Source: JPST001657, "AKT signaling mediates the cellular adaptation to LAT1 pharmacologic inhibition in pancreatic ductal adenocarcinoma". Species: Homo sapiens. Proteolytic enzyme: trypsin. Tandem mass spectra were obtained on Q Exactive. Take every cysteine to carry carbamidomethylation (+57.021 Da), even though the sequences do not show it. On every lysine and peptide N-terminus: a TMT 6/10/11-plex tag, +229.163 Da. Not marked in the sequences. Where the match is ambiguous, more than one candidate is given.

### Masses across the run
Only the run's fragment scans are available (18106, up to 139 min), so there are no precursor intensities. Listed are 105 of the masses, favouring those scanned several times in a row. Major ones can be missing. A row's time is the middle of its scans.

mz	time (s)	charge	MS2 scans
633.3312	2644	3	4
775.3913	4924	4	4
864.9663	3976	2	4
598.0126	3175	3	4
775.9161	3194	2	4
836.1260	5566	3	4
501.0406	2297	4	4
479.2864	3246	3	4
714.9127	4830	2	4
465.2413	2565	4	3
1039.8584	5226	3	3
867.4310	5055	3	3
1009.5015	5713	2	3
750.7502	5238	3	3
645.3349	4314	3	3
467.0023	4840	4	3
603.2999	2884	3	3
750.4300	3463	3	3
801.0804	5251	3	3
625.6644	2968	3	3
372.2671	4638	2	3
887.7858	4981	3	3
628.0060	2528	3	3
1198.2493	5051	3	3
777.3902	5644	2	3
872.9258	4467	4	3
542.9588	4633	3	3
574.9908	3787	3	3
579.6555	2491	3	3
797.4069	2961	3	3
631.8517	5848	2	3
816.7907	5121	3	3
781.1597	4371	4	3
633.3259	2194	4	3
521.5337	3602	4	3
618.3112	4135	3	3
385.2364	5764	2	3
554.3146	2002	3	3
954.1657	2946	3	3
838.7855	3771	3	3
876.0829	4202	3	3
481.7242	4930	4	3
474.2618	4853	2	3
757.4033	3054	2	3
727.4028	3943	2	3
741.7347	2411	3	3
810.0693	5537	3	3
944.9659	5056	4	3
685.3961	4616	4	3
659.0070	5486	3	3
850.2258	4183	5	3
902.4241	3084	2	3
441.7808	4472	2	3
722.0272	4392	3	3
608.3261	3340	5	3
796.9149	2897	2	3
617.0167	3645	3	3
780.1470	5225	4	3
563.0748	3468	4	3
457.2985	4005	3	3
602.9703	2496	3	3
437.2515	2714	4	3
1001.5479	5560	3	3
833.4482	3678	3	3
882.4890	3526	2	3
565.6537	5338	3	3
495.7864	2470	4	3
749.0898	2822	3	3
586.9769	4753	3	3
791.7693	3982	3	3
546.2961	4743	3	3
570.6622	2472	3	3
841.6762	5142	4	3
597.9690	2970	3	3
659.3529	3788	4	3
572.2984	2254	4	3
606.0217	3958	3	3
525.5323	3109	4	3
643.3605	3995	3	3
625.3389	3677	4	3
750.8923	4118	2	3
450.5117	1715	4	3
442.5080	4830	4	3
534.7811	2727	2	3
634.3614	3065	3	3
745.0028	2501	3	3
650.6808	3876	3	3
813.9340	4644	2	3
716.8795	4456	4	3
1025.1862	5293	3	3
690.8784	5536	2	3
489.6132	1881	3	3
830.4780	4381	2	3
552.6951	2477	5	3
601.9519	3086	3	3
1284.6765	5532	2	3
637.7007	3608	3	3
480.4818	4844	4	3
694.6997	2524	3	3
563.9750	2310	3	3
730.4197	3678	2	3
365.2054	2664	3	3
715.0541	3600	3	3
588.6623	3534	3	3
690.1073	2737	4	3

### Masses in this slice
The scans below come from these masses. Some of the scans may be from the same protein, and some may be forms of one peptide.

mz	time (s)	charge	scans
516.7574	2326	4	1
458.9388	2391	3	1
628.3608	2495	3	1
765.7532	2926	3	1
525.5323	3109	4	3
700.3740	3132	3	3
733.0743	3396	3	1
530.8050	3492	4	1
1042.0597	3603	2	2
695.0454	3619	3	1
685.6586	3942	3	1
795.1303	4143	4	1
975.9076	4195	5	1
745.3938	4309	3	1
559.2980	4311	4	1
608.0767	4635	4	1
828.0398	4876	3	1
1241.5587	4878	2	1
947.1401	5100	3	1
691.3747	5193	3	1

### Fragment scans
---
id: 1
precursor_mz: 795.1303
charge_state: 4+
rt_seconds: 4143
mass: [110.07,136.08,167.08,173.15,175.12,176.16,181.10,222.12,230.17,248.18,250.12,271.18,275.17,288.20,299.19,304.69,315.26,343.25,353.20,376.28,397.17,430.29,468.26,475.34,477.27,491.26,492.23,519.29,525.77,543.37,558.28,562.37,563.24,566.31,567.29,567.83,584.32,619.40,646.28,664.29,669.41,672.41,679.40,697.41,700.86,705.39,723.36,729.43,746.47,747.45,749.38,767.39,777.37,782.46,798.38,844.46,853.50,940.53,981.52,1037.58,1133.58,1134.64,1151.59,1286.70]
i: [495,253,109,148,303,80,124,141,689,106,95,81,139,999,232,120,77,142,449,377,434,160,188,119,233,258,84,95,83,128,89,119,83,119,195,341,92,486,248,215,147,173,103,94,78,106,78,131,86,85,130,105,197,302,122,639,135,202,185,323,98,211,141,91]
Peak identities: {"175.12": "y(1)", "288.20": "y(2)", "798.38": "y(6)", "275.17": "b(2)²⁺", "271.18": "y(2)-NH3", "705.39": "b(4)-H3PO4", "353.20": "b(4)-H3PO4²⁺", "492.23": "b(6)-H2O²⁺", "136.08": "Imm-Y", "230.17": "intact tag"}
Candidates, best first:
  YRSS(+79.97)PTVYNSPTDKEDYMTDLR isolated at M+1, probability 45%
  YRSS(+79.97)PTVYN(+0.98)SPTDKEDYMTDLR, probability 10%
  YRS(+79.97)SPTVYNSPTDKEDYMTDLR isolated at M+1, probability 5%

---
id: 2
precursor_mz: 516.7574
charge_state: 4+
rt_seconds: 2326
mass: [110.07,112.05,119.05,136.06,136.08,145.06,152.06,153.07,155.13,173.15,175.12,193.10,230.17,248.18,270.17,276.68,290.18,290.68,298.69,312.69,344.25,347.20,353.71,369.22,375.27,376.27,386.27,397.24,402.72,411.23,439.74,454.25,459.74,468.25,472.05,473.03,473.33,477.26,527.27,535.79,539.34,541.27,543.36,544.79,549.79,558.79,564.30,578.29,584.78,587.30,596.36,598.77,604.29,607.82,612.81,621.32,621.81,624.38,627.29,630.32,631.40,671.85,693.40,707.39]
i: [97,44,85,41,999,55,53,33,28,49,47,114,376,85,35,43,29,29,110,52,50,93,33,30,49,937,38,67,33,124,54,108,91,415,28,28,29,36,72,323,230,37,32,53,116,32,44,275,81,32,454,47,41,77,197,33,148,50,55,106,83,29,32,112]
Peak identities: {"376.27": "y(1)", "539.34": "y(2)", "270.17": "y(2)²⁺", "596.36": "y(3)", "386.27": "b(1)", "624.38": "b(3)", "312.69": "b(3)²⁺", "598.77": "b(8)²⁺", "627.29": "b(9)²⁺", "707.39": "y(4)-NH3", "693.40": "b(4)-H3PO4", "347.20": "b(4)-H3PO4²⁺", "411.23": "b(5)-H3PO4²⁺", "439.74": "b(6)-H3PO4²⁺", "468.25": "b(7)-H3PO4²⁺", "549.79": "b(8)-H3PO4²⁺", "578.29": "b(9)-H3PO4²⁺", "621.81": "b(10)-H3PO4²⁺", "145.06": "GS internal", "110.07": "Imm-H", "136.08": "Imm-Y", "230.17": "intact tag"}
Candidates, best first:
  RTHS(+79.97)QGGYGSQGYK, probability 98%

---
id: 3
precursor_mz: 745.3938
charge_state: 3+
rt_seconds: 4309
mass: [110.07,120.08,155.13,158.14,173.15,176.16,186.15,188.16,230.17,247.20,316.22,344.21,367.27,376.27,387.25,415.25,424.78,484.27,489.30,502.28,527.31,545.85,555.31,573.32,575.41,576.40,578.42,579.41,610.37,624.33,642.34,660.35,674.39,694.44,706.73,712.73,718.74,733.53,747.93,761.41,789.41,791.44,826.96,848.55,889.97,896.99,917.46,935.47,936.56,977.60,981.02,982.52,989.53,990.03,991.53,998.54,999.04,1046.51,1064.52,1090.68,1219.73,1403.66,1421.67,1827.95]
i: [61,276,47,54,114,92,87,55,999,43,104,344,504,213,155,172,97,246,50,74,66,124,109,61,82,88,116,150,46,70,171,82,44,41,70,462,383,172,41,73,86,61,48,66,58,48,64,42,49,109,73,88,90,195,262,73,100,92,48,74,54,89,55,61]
Peak identities: {"376.27": "y(1)", "733.53": "y(2)", "367.27": "y(2)²⁺", "848.55": "y(3)", "424.78": "y(3)²⁺", "977.60": "y(4)", "489.30": "y(4)²⁺", "1090.68": "y(5)", "545.85": "y(5)²⁺", "1219.73": "y(6)", "610.37": "y(6)²⁺", "674.39": "y(7)²⁺", "747.93": "y(8)²⁺", "344.21": "b(1)", "415.25": "b(2)", "502.28": "b(3)", "573.32": "b(4)", "896.99": "y(12)-H3PO4²⁺", "484.27": "b(3)-H2O", "555.31": "b(4)-H2O", "642.34": "b(5)-H3PO4", "789.41": "b(6)-H3PO4", "917.46": "b(7)-H3PO4", "1046.51": "b(8)-H3PO4", "1403.66": "b(11)-H3PO4", "316.22": "a(1)", "387.25": "a(2)", "712.73": "precursor-H3PO4³⁺", "120.08": "Imm-F", "230.17": "intact tag"}
Candidates, best first:
  NASAS(+79.97)FQELEDKK, probability 75%
  NAS(+79.97)ASFQELEDKK, probability 20%
These differ only in where the modification sits.

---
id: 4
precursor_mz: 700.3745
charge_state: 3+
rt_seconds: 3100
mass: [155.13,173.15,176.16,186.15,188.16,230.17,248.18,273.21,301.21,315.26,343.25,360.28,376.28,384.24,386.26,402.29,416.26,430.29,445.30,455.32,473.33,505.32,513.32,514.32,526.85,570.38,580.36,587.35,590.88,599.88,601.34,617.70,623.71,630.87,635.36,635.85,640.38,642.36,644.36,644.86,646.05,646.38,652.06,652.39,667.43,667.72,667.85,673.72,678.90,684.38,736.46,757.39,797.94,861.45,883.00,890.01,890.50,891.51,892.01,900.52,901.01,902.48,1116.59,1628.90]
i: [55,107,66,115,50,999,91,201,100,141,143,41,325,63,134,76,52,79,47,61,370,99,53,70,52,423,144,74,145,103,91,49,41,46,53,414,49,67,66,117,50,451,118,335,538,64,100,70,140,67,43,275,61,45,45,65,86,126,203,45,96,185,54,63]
Peak identities: {"376.28": "y(1)", "473.33": "y(2)", "570.38": "y(3)", "667.43": "y(4)", "343.25": "b(1)", "430.29": "b(2)", "455.32": "y(2)-H2O", "736.46": "y(5)-H3PO4", "587.35": "y(6)-H2O²⁺", "590.88": "y(7)-H3PO4²⁺", "642.36": "b(4)-CH4SO", "757.39": "b(5)-CH4SO", "667.85": "b(8)-H3PO4²⁺", "315.26": "a(1)", "402.29": "a(2)", "667.72": "precursor-H3PO4³⁺", "230.17": "intact tag"}
Candidates, best first:
  LSM(+15.99)EDSKS(+79.97)PPPK, probability 85%
  LSM(+15.99)EDS(+79.97)KSPPPK, probability 15%
These differ only in where the modification sits.

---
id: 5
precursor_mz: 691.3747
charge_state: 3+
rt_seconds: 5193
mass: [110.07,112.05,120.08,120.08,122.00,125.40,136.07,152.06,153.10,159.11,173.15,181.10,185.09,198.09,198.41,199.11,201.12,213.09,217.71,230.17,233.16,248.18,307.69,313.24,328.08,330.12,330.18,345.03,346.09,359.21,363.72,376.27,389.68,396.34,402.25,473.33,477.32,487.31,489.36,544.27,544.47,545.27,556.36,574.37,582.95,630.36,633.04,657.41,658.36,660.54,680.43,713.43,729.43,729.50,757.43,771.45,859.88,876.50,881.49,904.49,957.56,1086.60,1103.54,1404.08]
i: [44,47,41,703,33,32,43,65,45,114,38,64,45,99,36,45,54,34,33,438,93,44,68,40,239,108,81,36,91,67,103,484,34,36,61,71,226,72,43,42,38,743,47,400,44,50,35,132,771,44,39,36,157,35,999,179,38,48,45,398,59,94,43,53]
Peak identities: {"376.27": "y(1)", "477.32": "y(2)", "574.37": "y(3)", "359.21": "b(1)", "545.27": "b(3)", "658.36": "b(4)", "757.43": "b(5)", "904.49": "b(6)", "556.36": "y(3)-H2O", "657.41": "y(4)-H3PO4", "771.45": "y(5)-H3PO4", "1086.60": "b(8)-H2O", "402.25": "a(2)", "630.36": "a(4)", "729.43": "a(5)", "876.50": "a(6)", "181.10": "PT-H2O internal", "199.11": "PT internal", "201.12": "IS internal", "120.08": "Imm-F", "230.17": "intact tag"}
Candidates, best first:
  EADLVFISVNT(+79.97)PTK, probability 98%

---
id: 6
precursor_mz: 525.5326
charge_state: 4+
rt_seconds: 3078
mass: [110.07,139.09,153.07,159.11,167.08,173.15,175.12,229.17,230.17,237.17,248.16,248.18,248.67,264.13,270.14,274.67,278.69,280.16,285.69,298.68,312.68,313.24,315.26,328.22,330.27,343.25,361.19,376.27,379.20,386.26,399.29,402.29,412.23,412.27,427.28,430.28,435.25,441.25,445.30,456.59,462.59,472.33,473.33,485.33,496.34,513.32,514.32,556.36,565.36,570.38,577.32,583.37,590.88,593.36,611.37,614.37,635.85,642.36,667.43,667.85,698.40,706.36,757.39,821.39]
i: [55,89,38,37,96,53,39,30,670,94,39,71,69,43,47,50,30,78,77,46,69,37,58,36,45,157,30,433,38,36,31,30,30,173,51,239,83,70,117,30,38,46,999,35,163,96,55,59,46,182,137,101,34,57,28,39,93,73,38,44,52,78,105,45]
The same neutral mass as scan 4, at another charge and at about the same time. A modification may sit on another residue here, which would move the fragments between the two sites. The peaks in common include scan 4's b(1), b(2), y(1), y(2), y(3) and y(4).
Peak identities: {"376.27": "y(1)", "473.33": "y(2)", "237.17": "y(2)²⁺", "570.38": "y(3)", "285.69": "y(3)²⁺", "667.43": "y(4)", "556.36": "y(6)²⁺", "343.25": "b(1)", "430.28": "b(2)", "577.32": "b(3)", "706.36": "b(4)", "821.39": "b(5)", "590.88": "y(7)-H3PO4²⁺", "412.27": "b(2)-H2O", "513.32": "b(3)-CH4SO", "642.36": "b(4)-CH4SO", "757.39": "b(5)-CH4SO", "667.85": "b(8)-H3PO4²⁺", "315.26": "a(1)", "402.29": "a(2)", "379.20": "SPPP internal", "427.28": "KS-H2O internal", "445.30": "KS internal", "230.17": "intact tag"}
Candidates, best first:
  LSM(+15.99)EDS(+79.97)KSPPPK, probability 60%
  LSM(+15.99)EDSKS(+79.97)PPPK, probability 35%
These differ only in where the modification sits.

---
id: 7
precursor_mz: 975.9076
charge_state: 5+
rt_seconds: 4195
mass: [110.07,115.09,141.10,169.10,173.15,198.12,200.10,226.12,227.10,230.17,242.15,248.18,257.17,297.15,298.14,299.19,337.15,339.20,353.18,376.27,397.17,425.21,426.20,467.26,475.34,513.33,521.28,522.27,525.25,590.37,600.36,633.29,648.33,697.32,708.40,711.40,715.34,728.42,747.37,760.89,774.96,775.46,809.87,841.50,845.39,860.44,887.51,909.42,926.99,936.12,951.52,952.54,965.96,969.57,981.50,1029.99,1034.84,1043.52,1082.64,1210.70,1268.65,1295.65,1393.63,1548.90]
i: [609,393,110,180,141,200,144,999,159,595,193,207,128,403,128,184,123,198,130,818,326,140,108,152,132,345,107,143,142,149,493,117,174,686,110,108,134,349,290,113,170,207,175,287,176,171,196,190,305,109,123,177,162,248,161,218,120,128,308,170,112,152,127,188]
Peak identities: {"376.27": "y(1)", "513.33": "y(2)", "257.17": "y(2)²⁺", "600.36": "y(3)", "728.42": "y(4)", "841.50": "y(5)", "969.57": "y(6)", "1082.64": "y(7)", "1210.70": "y(8)", "1548.90": "y(11)", "774.96": "y(11)²⁺", "887.51": "y(13)²⁺", "397.17": "b(1)", "525.25": "b(7)²⁺", "633.29": "b(9)²⁺", "1393.63": "b(10)", "697.32": "b(10)²⁺", "809.87": "b(12)²⁺", "845.39": "b(13)²⁺", "909.42": "b(14)²⁺", "965.96": "b(15)²⁺", "1029.99": "b(16)²⁺", "711.40": "y(4)-NH3", "952.54": "y(6)-NH3", "1295.65": "b(10)-H3PO4", "648.33": "b(10)-H3PO4²⁺", "760.89": "b(12)-H3PO4²⁺", "860.44": "b(14)-H3PO4²⁺", "141.10": "AP-CO internal", "169.10": "AP internal", "198.12": "QP-CO internal", "200.10": "QA internal", "226.12": "QP internal", "227.10": "PE internal", "242.15": "QL internal", "297.15": "PQA internal", "298.14": "PEA internal", "339.20": "LQP internal", "425.21": "QPQA internal", "426.20": "QPEA internal", "467.26": "QLQP internal", "522.27": "PAQPQ internal", "708.40": "PQLQLQ internal", "110.07": "Imm-H", "230.17": "intact tag", "775.46": "y(11)²⁺ iso1"}
Candidates, best first:
  S(+79.97)PVRGQDSEQPQAQLQPEAQLHAPAQPQPQLQLQLQSHK isolated at M+1, probability 60%
  S(+79.97)PVRGQDSEQPQAQLQPEAQLHAPAQ(+0.98)PQPQLQLQLQSHK, probability 25%
Deamidation and a 13C precursor both add about 1 Da.

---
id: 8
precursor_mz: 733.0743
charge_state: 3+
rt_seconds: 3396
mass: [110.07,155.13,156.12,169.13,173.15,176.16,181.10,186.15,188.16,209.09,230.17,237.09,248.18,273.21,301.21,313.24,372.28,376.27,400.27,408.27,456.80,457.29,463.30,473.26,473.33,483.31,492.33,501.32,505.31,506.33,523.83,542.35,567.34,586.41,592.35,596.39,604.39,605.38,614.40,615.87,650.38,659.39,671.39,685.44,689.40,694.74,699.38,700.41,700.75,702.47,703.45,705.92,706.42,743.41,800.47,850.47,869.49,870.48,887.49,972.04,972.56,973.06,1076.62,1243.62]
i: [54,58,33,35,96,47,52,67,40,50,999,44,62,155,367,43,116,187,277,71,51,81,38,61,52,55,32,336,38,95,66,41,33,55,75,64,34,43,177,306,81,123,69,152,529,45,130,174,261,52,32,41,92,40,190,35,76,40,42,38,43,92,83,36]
Peak identities: {"376.27": "y(1)", "505.31": "y(2)", "592.35": "y(3)", "689.40": "y(4)", "523.83": "y(5)²⁺", "567.34": "y(6)²⁺", "615.87": "y(7)²⁺", "301.21": "b(1)", "400.27": "b(2)", "501.32": "b(3)", "614.40": "b(4)", "685.44": "b(5)", "671.39": "y(4)-H2O", "650.38": "y(8)-H3PO4²⁺", "483.31": "b(3)-H2O", "596.39": "b(4)-H2O", "273.21": "a(1)", "372.28": "a(2)", "473.33": "a(3)", "586.41": "a(4)", "542.35": "PSK internal", "230.17": "intact tag"}
Candidates, best first:
  AVTIANS(+79.97)PSKPSEK isolated at M+1, probability 90%

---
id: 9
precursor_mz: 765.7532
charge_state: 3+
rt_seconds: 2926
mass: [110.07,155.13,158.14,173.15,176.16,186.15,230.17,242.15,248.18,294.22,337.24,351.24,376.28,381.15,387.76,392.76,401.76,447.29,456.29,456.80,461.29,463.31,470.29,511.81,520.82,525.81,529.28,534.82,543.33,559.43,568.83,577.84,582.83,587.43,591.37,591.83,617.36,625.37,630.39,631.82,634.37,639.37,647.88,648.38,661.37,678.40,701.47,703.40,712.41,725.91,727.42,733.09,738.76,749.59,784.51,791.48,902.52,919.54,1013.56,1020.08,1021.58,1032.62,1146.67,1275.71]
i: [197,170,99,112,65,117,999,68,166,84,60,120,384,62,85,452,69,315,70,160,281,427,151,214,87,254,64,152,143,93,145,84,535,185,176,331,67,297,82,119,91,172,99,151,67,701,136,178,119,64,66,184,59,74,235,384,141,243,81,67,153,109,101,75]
Peak identities: {"376.28": "y(1)", "463.31": "y(2)", "591.37": "y(3)", "678.40": "y(4)", "791.48": "y(5)", "919.54": "y(6)", "1032.62": "y(7)", "1146.67": "y(8)", "1275.71": "y(9)", "587.43": "b(1)", "294.22": "b(1)²⁺", "701.47": "b(2)", "351.24": "b(2)²⁺", "631.82": "b(6)²⁺", "661.37": "y(4)-NH3", "902.52": "y(6)-NH3", "784.51": "b(3)-H3PO4", "392.76": "b(3)-H3PO4²⁺", "461.29": "b(4)-H3PO4²⁺", "525.81": "b(5)-H3PO4²⁺", "582.83": "b(6)-H3PO4²⁺", "639.37": "b(7)-H3PO4²⁺", "703.40": "b(8)-H3PO4²⁺", "559.43": "a(1)", "242.15": "IQ internal", "381.15": "HEN internal", "110.07": "Imm-H", "230.17": "intact tag"}
Candidates, best first:
  KNT(+79.97)HENIQLSQSK isolated at M+1, probability 99%

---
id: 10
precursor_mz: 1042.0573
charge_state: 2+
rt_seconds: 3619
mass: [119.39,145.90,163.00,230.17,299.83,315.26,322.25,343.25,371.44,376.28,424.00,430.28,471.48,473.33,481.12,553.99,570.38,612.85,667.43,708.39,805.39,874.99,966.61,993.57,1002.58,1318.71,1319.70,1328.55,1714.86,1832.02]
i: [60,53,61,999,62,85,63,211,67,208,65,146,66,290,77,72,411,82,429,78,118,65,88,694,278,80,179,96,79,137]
Against scan 4, this peptide measures about 16.00 Da lighter. The peaks in common include that scan's b(1), b(2), y(1), y(2), y(3) and y(4).
Peak identities: {"376.28": "y(1)", "473.33": "y(2)", "570.38": "y(3)", "667.43": "y(4)", "343.25": "b(1)", "430.28": "b(2)", "805.39": "b(5)", "1318.71": "b(8)-H3PO4", "708.39": "b(9)-H3PO4²⁺", "315.26": "a(1)", "230.17": "intact tag"}
Candidates, best first:
  LSMEDSKS(+79.97)PPPK, probability 80%
  LSMEDS(+79.97)KSPPPK, probability 15%
These differ only in where the modification sits.

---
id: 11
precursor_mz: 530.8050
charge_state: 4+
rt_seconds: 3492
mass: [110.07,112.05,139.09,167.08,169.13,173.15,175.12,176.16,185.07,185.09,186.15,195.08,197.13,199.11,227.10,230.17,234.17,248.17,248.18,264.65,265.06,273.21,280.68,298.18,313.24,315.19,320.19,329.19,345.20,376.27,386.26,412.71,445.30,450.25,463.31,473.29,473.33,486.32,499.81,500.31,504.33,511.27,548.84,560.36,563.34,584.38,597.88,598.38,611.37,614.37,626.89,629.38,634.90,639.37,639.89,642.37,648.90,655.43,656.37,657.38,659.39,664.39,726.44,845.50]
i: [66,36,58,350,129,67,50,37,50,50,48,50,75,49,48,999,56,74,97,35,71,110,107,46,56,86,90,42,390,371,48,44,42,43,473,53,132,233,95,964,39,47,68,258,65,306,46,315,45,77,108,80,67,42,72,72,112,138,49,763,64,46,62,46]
Peak identities: {"376.27": "y(1)", "463.31": "y(2)", "560.36": "y(3)", "280.68": "y(3)²⁺", "412.71": "y(5)²⁺", "345.20": "b(1)", "642.37": "b(4)", "500.31": "b(5)²⁺", "548.84": "b(6)²⁺", "598.38": "b(7)²⁺", "648.90": "b(8)²⁺", "445.30": "y(2)-H2O", "629.38": "y(4)-H3PO4", "315.19": "y(4)-H3PO4²⁺", "726.44": "y(5)-H3PO4", "511.27": "b(3)-H2O", "639.89": "b(8)-H2O²⁺", "614.37": "a(4)", "298.18": "PSI internal", "655.43": "PSIK internal", "230.17": "intact tag"}
Candidates, best first:
  DPSIKPVTPS(+79.97)PSK, probability 98%

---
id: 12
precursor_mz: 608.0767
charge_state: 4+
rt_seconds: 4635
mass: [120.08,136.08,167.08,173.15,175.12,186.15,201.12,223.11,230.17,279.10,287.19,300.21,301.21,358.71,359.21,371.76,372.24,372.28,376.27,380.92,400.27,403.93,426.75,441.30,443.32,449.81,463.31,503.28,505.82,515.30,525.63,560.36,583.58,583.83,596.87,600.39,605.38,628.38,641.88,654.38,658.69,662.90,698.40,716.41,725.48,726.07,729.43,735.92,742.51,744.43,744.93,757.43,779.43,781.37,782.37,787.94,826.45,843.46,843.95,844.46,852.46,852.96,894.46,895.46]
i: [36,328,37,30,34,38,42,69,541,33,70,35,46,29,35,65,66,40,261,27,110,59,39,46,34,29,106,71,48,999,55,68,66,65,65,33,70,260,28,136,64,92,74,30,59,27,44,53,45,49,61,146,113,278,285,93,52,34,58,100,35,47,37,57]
Peak identities: {"376.27": "y(1)", "742.51": "y(4)", "371.76": "y(4)²⁺", "449.81": "y(5)²⁺", "300.21": "y(5)³⁺", "380.92": "y(7)³⁺", "287.19": "b(1)", "400.27": "b(2)", "515.30": "b(3)", "628.38": "b(4)", "757.43": "b(5)", "844.46": "b(6)", "725.48": "y(4)-NH3", "441.30": "y(5)-NH3²⁺", "505.82": "y(6)-NH3²⁺", "605.38": "y(8)-H3PO4²⁺", "662.90": "y(9)-H3PO4²⁺", "744.43": "y(10)-H3PO4²⁺", "787.94": "y(11)-H3PO4²⁺", "852.46": "y(12)-H3PO4²⁺", "826.45": "b(6)-H2O", "372.28": "a(2)", "600.39": "a(4)", "729.43": "a(5)", "583.58": "precursor-H3PO4⁴⁺", "279.10": "YD internal", "136.08": "Imm-Y", "230.17": "intact tag", "583.83": "precursor-H3PO4⁴⁺ iso1", "744.93": "y(10)-H3PO4²⁺ iso1", "852.96": "y(12)-H3PO4²⁺ iso1"}
Candidates, best first:
  GLDIESYDS(+79.97)LERPLRK, probability 99%

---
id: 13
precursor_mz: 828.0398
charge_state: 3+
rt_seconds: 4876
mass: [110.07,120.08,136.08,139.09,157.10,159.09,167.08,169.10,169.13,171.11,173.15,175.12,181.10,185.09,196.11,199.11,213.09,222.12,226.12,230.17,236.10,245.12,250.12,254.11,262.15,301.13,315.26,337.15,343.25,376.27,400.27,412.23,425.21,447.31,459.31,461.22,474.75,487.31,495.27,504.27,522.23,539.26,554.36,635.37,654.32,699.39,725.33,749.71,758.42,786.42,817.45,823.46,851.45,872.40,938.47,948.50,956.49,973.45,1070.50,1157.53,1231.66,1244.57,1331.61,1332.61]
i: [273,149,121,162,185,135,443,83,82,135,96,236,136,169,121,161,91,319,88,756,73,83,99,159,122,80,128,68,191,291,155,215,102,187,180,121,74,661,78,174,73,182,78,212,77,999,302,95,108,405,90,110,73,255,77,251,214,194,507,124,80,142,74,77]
Peak identities: {"175.12": "y(1)", "262.15": "y(2)", "425.21": "y(3)", "539.26": "y(4)", "725.33": "y(5)", "872.40": "y(6)", "973.45": "y(7)", "1070.50": "y(8)", "1157.53": "y(9)", "1244.57": "y(10)", "343.25": "b(1)", "400.27": "b(2)", "487.31": "b(3)", "699.39": "b(5)", "786.42": "b(6)", "245.12": "y(2)-NH3", "522.23": "y(4)-NH3", "956.49": "b(8)-H3PO4", "315.26": "a(1)", "459.31": "a(3)", "758.42": "a(6)", "157.10": "SP-CO internal", "167.08": "SP-H2O internal", "171.11": "PT-CO internal", "181.10": "PT-H2O internal", "185.09": "SP internal", "199.11": "PT internal", "213.09": "PD internal", "301.13": "WN internal", "120.08": "Imm-F", "136.08": "Imm-Y", "159.09": "Imm-W", "230.17": "intact tag"}
Candidates, best first:
  LGSPDSTS(+79.97)PSSSPTFWNYSR, probability 85%
  LGSPDST(+79.97)SPSSSPTFWNYSR, probability 10%
These differ only in where the modification sits.

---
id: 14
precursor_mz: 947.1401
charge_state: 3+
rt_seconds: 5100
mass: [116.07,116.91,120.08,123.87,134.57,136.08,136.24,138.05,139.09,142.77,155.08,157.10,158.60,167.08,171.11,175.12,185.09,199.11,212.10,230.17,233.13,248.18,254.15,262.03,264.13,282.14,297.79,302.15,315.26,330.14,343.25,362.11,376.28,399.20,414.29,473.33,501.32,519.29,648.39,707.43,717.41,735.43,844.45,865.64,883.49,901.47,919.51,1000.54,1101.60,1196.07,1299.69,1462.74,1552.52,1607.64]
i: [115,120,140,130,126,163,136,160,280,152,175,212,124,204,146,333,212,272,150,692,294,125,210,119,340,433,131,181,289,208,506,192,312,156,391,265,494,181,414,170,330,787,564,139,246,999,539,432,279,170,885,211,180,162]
Peak identities: {"175.12": "y(1)", "519.29": "y(5)", "844.45": "y(8)", "901.47": "y(9)", "1000.54": "y(10)", "1101.60": "y(11)", "1299.69": "y(13)", "1462.74": "y(14)", "343.25": "b(1)", "414.29": "b(2)", "501.32": "b(3)", "648.39": "b(4)", "735.43": "b(5)", "919.51": "b(7)", "717.41": "b(5)-H2O", "315.26": "a(1)", "473.33": "a(3)", "707.43": "a(5)", "155.08": "GP internal", "157.10": "VG internal", "167.08": "SP-H2O internal", "171.11": "GL internal", "185.09": "SP internal", "199.11": "PT internal", "254.15": "VGP internal", "264.13": "PSP-H2O internal", "282.14": "PSP internal", "362.11": "PPS(+79.97) internal", "120.08": "Imm-F", "136.08": "Imm-Y", "230.17": "intact tag"}
Candidates, best first:
  LASFSPSPPS(+79.97)PYPTTVGPVESSGLR, probability 90%
  LASFSPSPPSPY(+79.97)PTTVGPVESSGLR, probability 5%
These differ only in where the modification sits.

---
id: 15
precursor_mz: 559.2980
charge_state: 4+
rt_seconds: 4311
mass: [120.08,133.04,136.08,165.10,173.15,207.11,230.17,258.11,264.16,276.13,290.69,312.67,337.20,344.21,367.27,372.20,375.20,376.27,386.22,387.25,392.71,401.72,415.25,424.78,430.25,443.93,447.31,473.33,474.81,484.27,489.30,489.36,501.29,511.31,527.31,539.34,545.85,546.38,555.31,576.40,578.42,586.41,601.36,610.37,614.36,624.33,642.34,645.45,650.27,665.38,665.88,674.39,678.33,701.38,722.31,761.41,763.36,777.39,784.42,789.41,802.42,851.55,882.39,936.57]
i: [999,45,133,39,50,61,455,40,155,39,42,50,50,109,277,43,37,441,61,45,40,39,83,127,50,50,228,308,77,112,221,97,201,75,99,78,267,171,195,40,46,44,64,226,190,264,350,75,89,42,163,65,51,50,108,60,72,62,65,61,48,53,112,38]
Peak identities: {"376.27": "y(1)", "367.27": "y(2)²⁺", "424.78": "y(3)²⁺", "489.30": "y(4)²⁺", "545.85": "y(5)²⁺", "610.37": "y(6)²⁺", "674.39": "y(7)²⁺", "344.21": "b(1)", "415.25": "b(2)", "601.36": "y(6)-H2O²⁺", "665.88": "y(7)-NH3²⁺", "484.27": "b(3)-H3PO4", "555.31": "b(4)-H3PO4", "642.34": "b(5)-H3PO4", "722.31": "b(5)-H2O", "789.41": "b(6)-H3PO4", "387.25": "a(2)", "258.11": "QE internal", "276.13": "FQ internal", "120.08": "Imm-F", "230.17": "intact tag"}
Candidates, best first:
  NAS(+79.97)ASFQELEDKK, probability 95%

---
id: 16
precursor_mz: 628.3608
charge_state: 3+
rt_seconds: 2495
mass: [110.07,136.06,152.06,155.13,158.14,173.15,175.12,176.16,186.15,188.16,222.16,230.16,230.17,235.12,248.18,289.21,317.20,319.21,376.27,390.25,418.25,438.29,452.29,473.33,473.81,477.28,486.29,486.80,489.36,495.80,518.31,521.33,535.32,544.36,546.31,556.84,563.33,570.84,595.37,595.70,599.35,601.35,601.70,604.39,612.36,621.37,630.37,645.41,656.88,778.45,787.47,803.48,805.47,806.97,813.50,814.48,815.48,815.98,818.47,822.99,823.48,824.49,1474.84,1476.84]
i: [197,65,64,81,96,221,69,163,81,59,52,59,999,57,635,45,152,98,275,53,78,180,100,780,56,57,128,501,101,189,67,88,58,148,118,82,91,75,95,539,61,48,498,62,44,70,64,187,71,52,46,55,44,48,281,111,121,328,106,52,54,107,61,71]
Peak identities: {"376.27": "y(1)", "473.33": "y(2)", "544.36": "y(3)", "645.41": "y(4)", "813.50": "y(6)", "317.20": "b(1)", "418.25": "b(2)", "546.31": "b(3)", "452.29": "b(4)²⁺", "486.80": "b(5)-H3PO4²⁺", "535.32": "b(6)-H3PO4²⁺", "570.84": "b(7)-H3PO4²⁺", "621.37": "b(8)-H3PO4²⁺", "656.88": "b(9)-H3PO4²⁺", "289.21": "a(1)", "390.25": "a(2)", "518.31": "a(3)", "595.70": "precursor-H3PO4³⁺", "230.17": "intact tag"}
Candidates, best first:
  STQKS(+79.97)PATAPK, probability 99%

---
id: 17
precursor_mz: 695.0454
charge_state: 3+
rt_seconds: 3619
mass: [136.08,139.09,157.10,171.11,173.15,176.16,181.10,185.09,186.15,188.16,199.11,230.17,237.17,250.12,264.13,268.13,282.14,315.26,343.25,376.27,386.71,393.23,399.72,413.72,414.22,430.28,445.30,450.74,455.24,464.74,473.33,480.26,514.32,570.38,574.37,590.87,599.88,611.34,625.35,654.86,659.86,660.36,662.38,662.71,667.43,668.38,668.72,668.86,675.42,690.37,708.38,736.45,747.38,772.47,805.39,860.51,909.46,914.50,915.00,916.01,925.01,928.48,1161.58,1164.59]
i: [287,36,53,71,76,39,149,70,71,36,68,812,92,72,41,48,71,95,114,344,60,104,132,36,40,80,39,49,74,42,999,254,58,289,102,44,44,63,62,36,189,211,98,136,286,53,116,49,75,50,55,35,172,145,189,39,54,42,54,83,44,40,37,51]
Relative to scan 4, this peptide measures about 15.99 Da lighter. Shared peaks include scan 4's b(1), b(2), y(1), y(2), y(3) and y(4).
Peak identities: {"376.27": "y(1)", "473.33": "y(2)", "237.17": "y(2)²⁺", "570.38": "y(3)", "667.43": "y(4)", "343.25": "b(1)", "430.28": "b(2)", "690.37": "b(4)", "805.39": "b(5)", "625.35": "b(7)²⁺", "736.45": "y(5)-H3PO4", "590.87": "y(7)-H3PO4²⁺", "659.86": "b(8)-H3PO4²⁺", "708.38": "b(9)-H3PO4²⁺", "315.26": "a(1)", "662.38": "precursor-H3PO4³⁺", "230.17": "intact tag", "660.36": "b(8)-H3PO4²⁺ iso1", "662.71": "precursor-H3PO4³⁺ iso1"}
Candidates, best first:
  LSMEDSKS(+79.97)PPPK, probability 98%

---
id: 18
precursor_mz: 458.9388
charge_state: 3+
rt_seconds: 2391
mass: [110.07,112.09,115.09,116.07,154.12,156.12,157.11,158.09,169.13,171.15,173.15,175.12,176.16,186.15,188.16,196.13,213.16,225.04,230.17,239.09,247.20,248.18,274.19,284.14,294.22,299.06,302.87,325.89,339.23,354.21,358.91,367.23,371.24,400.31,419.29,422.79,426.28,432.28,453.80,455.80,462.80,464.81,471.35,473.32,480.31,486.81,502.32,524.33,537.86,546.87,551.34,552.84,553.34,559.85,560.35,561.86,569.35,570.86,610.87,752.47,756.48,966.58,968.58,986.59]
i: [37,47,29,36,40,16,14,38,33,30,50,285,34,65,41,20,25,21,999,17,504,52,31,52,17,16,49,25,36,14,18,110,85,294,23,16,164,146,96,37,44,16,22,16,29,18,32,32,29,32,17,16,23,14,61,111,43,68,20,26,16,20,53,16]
Peak identities: {"175.12": "y(1)", "274.19": "y(2)", "371.24": "y(3)", "367.23": "b(1)", "480.31": "b(2)", "419.29": "b(3)²⁺", "157.11": "y(1)-H2O", "158.09": "y(1)-NH3", "354.21": "y(3)-NH3", "455.80": "y(6)-H3PO4²⁺", "453.80": "b(4)-H3PO4²⁺", "502.32": "b(5)-H3PO4²⁺", "339.23": "a(1)", "426.28": "precursor-H3PO4³⁺", "110.07": "Imm-H", "112.09": "Imm-R-NH3", "230.17": "intact tag"}
Candidates, best first:
  HLKS(+79.97)PVR, probability 90%

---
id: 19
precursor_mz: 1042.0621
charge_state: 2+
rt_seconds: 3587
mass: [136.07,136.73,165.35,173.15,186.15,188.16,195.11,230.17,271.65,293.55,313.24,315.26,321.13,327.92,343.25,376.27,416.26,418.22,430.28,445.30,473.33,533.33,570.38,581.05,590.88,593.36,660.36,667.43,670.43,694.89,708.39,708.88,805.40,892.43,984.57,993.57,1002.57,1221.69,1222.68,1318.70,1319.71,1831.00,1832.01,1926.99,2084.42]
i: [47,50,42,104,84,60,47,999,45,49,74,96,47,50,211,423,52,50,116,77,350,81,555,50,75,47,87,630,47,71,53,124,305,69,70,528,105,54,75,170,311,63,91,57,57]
The same neutral mass as scan 17, at another charge. The peaks in common include that scan's b(1), b(2), b(5), y(1), y(2), y(3) and y(4).
Peak identities: {"376.27": "y(1)", "473.33": "y(2)", "570.38": "y(3)", "667.43": "y(4)", "343.25": "b(1)", "430.28": "b(2)", "805.40": "b(5)", "892.43": "b(6)", "590.88": "y(7)-H3PO4²⁺", "1318.70": "b(8)-H3PO4", "708.39": "b(9)-H3PO4²⁺", "315.26": "a(1)", "533.33": "a(3)", "195.11": "PP internal", "445.30": "SK internal", "230.17": "intact tag"}
Candidates, best first:
  LSMEDSKS(+79.97)PPPK, probability 90%
  LSMEDS(+79.97)KSPPPK, probability 5%
These differ only in where the modification sits.

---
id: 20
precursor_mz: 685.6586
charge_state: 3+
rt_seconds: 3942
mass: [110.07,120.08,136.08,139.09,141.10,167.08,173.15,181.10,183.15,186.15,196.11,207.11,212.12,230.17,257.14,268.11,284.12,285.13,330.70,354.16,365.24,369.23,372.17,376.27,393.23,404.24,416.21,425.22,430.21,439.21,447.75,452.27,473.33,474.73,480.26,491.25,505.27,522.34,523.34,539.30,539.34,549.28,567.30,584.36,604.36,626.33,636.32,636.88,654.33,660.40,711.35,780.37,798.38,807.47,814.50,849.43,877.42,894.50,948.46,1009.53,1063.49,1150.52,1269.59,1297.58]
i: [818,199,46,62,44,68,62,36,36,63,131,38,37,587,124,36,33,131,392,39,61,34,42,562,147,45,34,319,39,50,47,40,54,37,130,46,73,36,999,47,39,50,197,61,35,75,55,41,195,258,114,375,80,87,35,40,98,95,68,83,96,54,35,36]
Peak identities: {"376.27": "y(1)", "523.34": "y(2)", "660.40": "y(3)", "330.70": "y(3)²⁺", "807.47": "y(4)", "404.24": "y(4)²⁺", "894.50": "y(5)", "447.75": "y(5)²⁺", "1009.53": "y(6)", "505.27": "y(6)²⁺", "393.23": "b(1)", "480.26": "b(2)", "567.30": "b(3)", "654.33": "b(4)", "711.35": "b(5)", "549.28": "b(3)-H2O", "636.32": "b(4)-H2O", "780.37": "b(6)-H3PO4", "877.42": "b(7)-H3PO4", "948.46": "b(8)-H3PO4", "1063.49": "b(9)-H3PO4", "1150.52": "b(10)-H3PO4", "1297.58": "b(11)-H3PO4", "365.24": "a(1)", "452.27": "a(2)", "539.30": "a(3)", "626.33": "a(4)", "257.14": "FH-CO internal", "284.12": "PAN(+0.98) internal", "285.13": "FH internal", "354.16": "SFH-H2O internal", "372.17": "SFH internal", "110.07": "Imm-H", "120.08": "Imm-F", "136.08": "Imm-Y", "230.17": "intact tag"}
Candidates, best first:
  YSSSGS(+79.97)PAN(+0.98)SFHFK, probability 90%

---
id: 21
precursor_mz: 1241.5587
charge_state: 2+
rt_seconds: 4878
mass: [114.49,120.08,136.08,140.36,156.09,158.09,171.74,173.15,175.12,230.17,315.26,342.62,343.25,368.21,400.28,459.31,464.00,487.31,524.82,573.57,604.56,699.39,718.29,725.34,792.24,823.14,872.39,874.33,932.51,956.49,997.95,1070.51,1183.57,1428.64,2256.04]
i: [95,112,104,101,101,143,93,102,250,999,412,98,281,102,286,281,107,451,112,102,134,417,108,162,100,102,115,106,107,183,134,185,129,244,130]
Same neutral mass as scan 13, at another charge and at about the same time. The peaks in common include scan 13's b(1), b(2), b(3), b(5), y(1), y(5) and y(8).
Peak identities: {"175.12": "y(1)", "725.34": "y(5)", "1070.51": "y(8)", "1428.64": "y(12)", "343.25": "b(1)", "400.28": "b(2)", "487.31": "b(3)", "699.39": "b(5)", "158.09": "y(1)-NH3", "956.49": "b(8)-H3PO4", "315.26": "a(1)", "459.31": "a(3)", "120.08": "Imm-F", "136.08": "Imm-Y", "230.17": "intact tag"}
Candidates, best first:
  LGSPDSTS(+79.97)PSSSPTFWNYSR, probability 60%
  LGSPDS(+79.97)TSPSSSPTFWNYSR, probability 10%
  LGSPDST(+79.97)SPSSSPTFWNYSR, probability 10%
These differ only in where the modification sits.

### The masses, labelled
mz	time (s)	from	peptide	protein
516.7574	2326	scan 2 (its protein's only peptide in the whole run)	RTHS(+79.97)QGGYGSQGYK	FARSA (rests on one peptide)
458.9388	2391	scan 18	HLKS(+79.97)PVR	BAZ2A
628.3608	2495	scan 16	STQKS(+79.97)PATAPK	ARHGAP1
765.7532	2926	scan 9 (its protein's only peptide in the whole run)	KNT(+79.97)HENIQLSQSK isolated at M+1	MBOAT2 (rests on one peptide)
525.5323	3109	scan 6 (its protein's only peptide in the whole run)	LSM(+15.99)EDS(+79.97)KSPPPK (site uncertain)	RPRD1B (rests on one peptide)
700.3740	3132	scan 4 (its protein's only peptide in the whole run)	LSM(+15.99)EDSKS(+79.97)PPPK (site uncertain)	RPRD1B (rests on one peptide)
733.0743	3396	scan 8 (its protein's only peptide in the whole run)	AVTIANS(+79.97)PSKPSEK isolated at M+1	SRFBP1 (rests on one peptide)
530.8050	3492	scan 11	DPSIKPVTPS(+79.97)PSK	PEAK1
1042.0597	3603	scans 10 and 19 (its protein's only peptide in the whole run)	LSMEDSKS(+79.97)PPPK (site uncertain)	RPRD1B (rests on one peptide)
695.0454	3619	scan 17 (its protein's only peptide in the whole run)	LSMEDSKS(+79.97)PPPK	RPRD1B (rests on one peptide)
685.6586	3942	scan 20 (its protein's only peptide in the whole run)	YSSSGS(+79.97)PAN(+0.98)SFHFK	EEF2K (rests on one peptide)
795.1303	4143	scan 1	YRSS(+79.97)PTVYNSPTDKEDYMTDLR isolated at M+1 (only a guess)	TMEM209, if the peptide is right
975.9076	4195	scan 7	S(+79.97)PVRGQDSEQPQAQLQPEAQLHAPAQPQPQLQLQLQSHK isolated at M+1 (uncertain)	BAZ2A
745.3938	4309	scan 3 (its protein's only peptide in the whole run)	NASAS(+79.97)FQELEDKK (site uncertain)	DNAJC2 (rests on one peptide)
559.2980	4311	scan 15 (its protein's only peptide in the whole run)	NAS(+79.97)ASFQELEDKK	DNAJC2 (rests on one peptide)
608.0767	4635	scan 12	GLDIESYDS(+79.97)LERPLRK	PEAK1
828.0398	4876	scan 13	LGSPDSTS(+79.97)PSSSPTFWNYSR (site uncertain)	TMEM209
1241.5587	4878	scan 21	LGSPDSTS(+79.97)PSSSPTFWNYSR (site uncertain)	TMEM209
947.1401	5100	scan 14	LASFSPSPPS(+79.97)PYPTTVGPVESSGLR (site uncertain)	TMEM209
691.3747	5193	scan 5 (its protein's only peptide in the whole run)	EADLVFISVNT(+79.97)PTK	UGDH (rests on one peptide)

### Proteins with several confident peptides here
- Scans 7 and 18: 2 peptides of Bromodomain adjacent to zinc finger domain protein 2A (BAZ2A, Q9UIF9). These scans cover residues 1204-1245 of its 1905 residues.
- Scans 11 and 12: 2 peptides of Inactive tyrosine-protein kinase PEAK1 (PEAK1, Q9H792). These scans cover residues 845-857 and 1209-1224 of its 1746 residues.
- Scans 13, 14 and 21: 2 peptides of Transmembrane protein 209 (TMEM209, Q96SK2). These scans cover residues 192-216 and 258-277 of its 561 residues. Scan 1 may belong here too.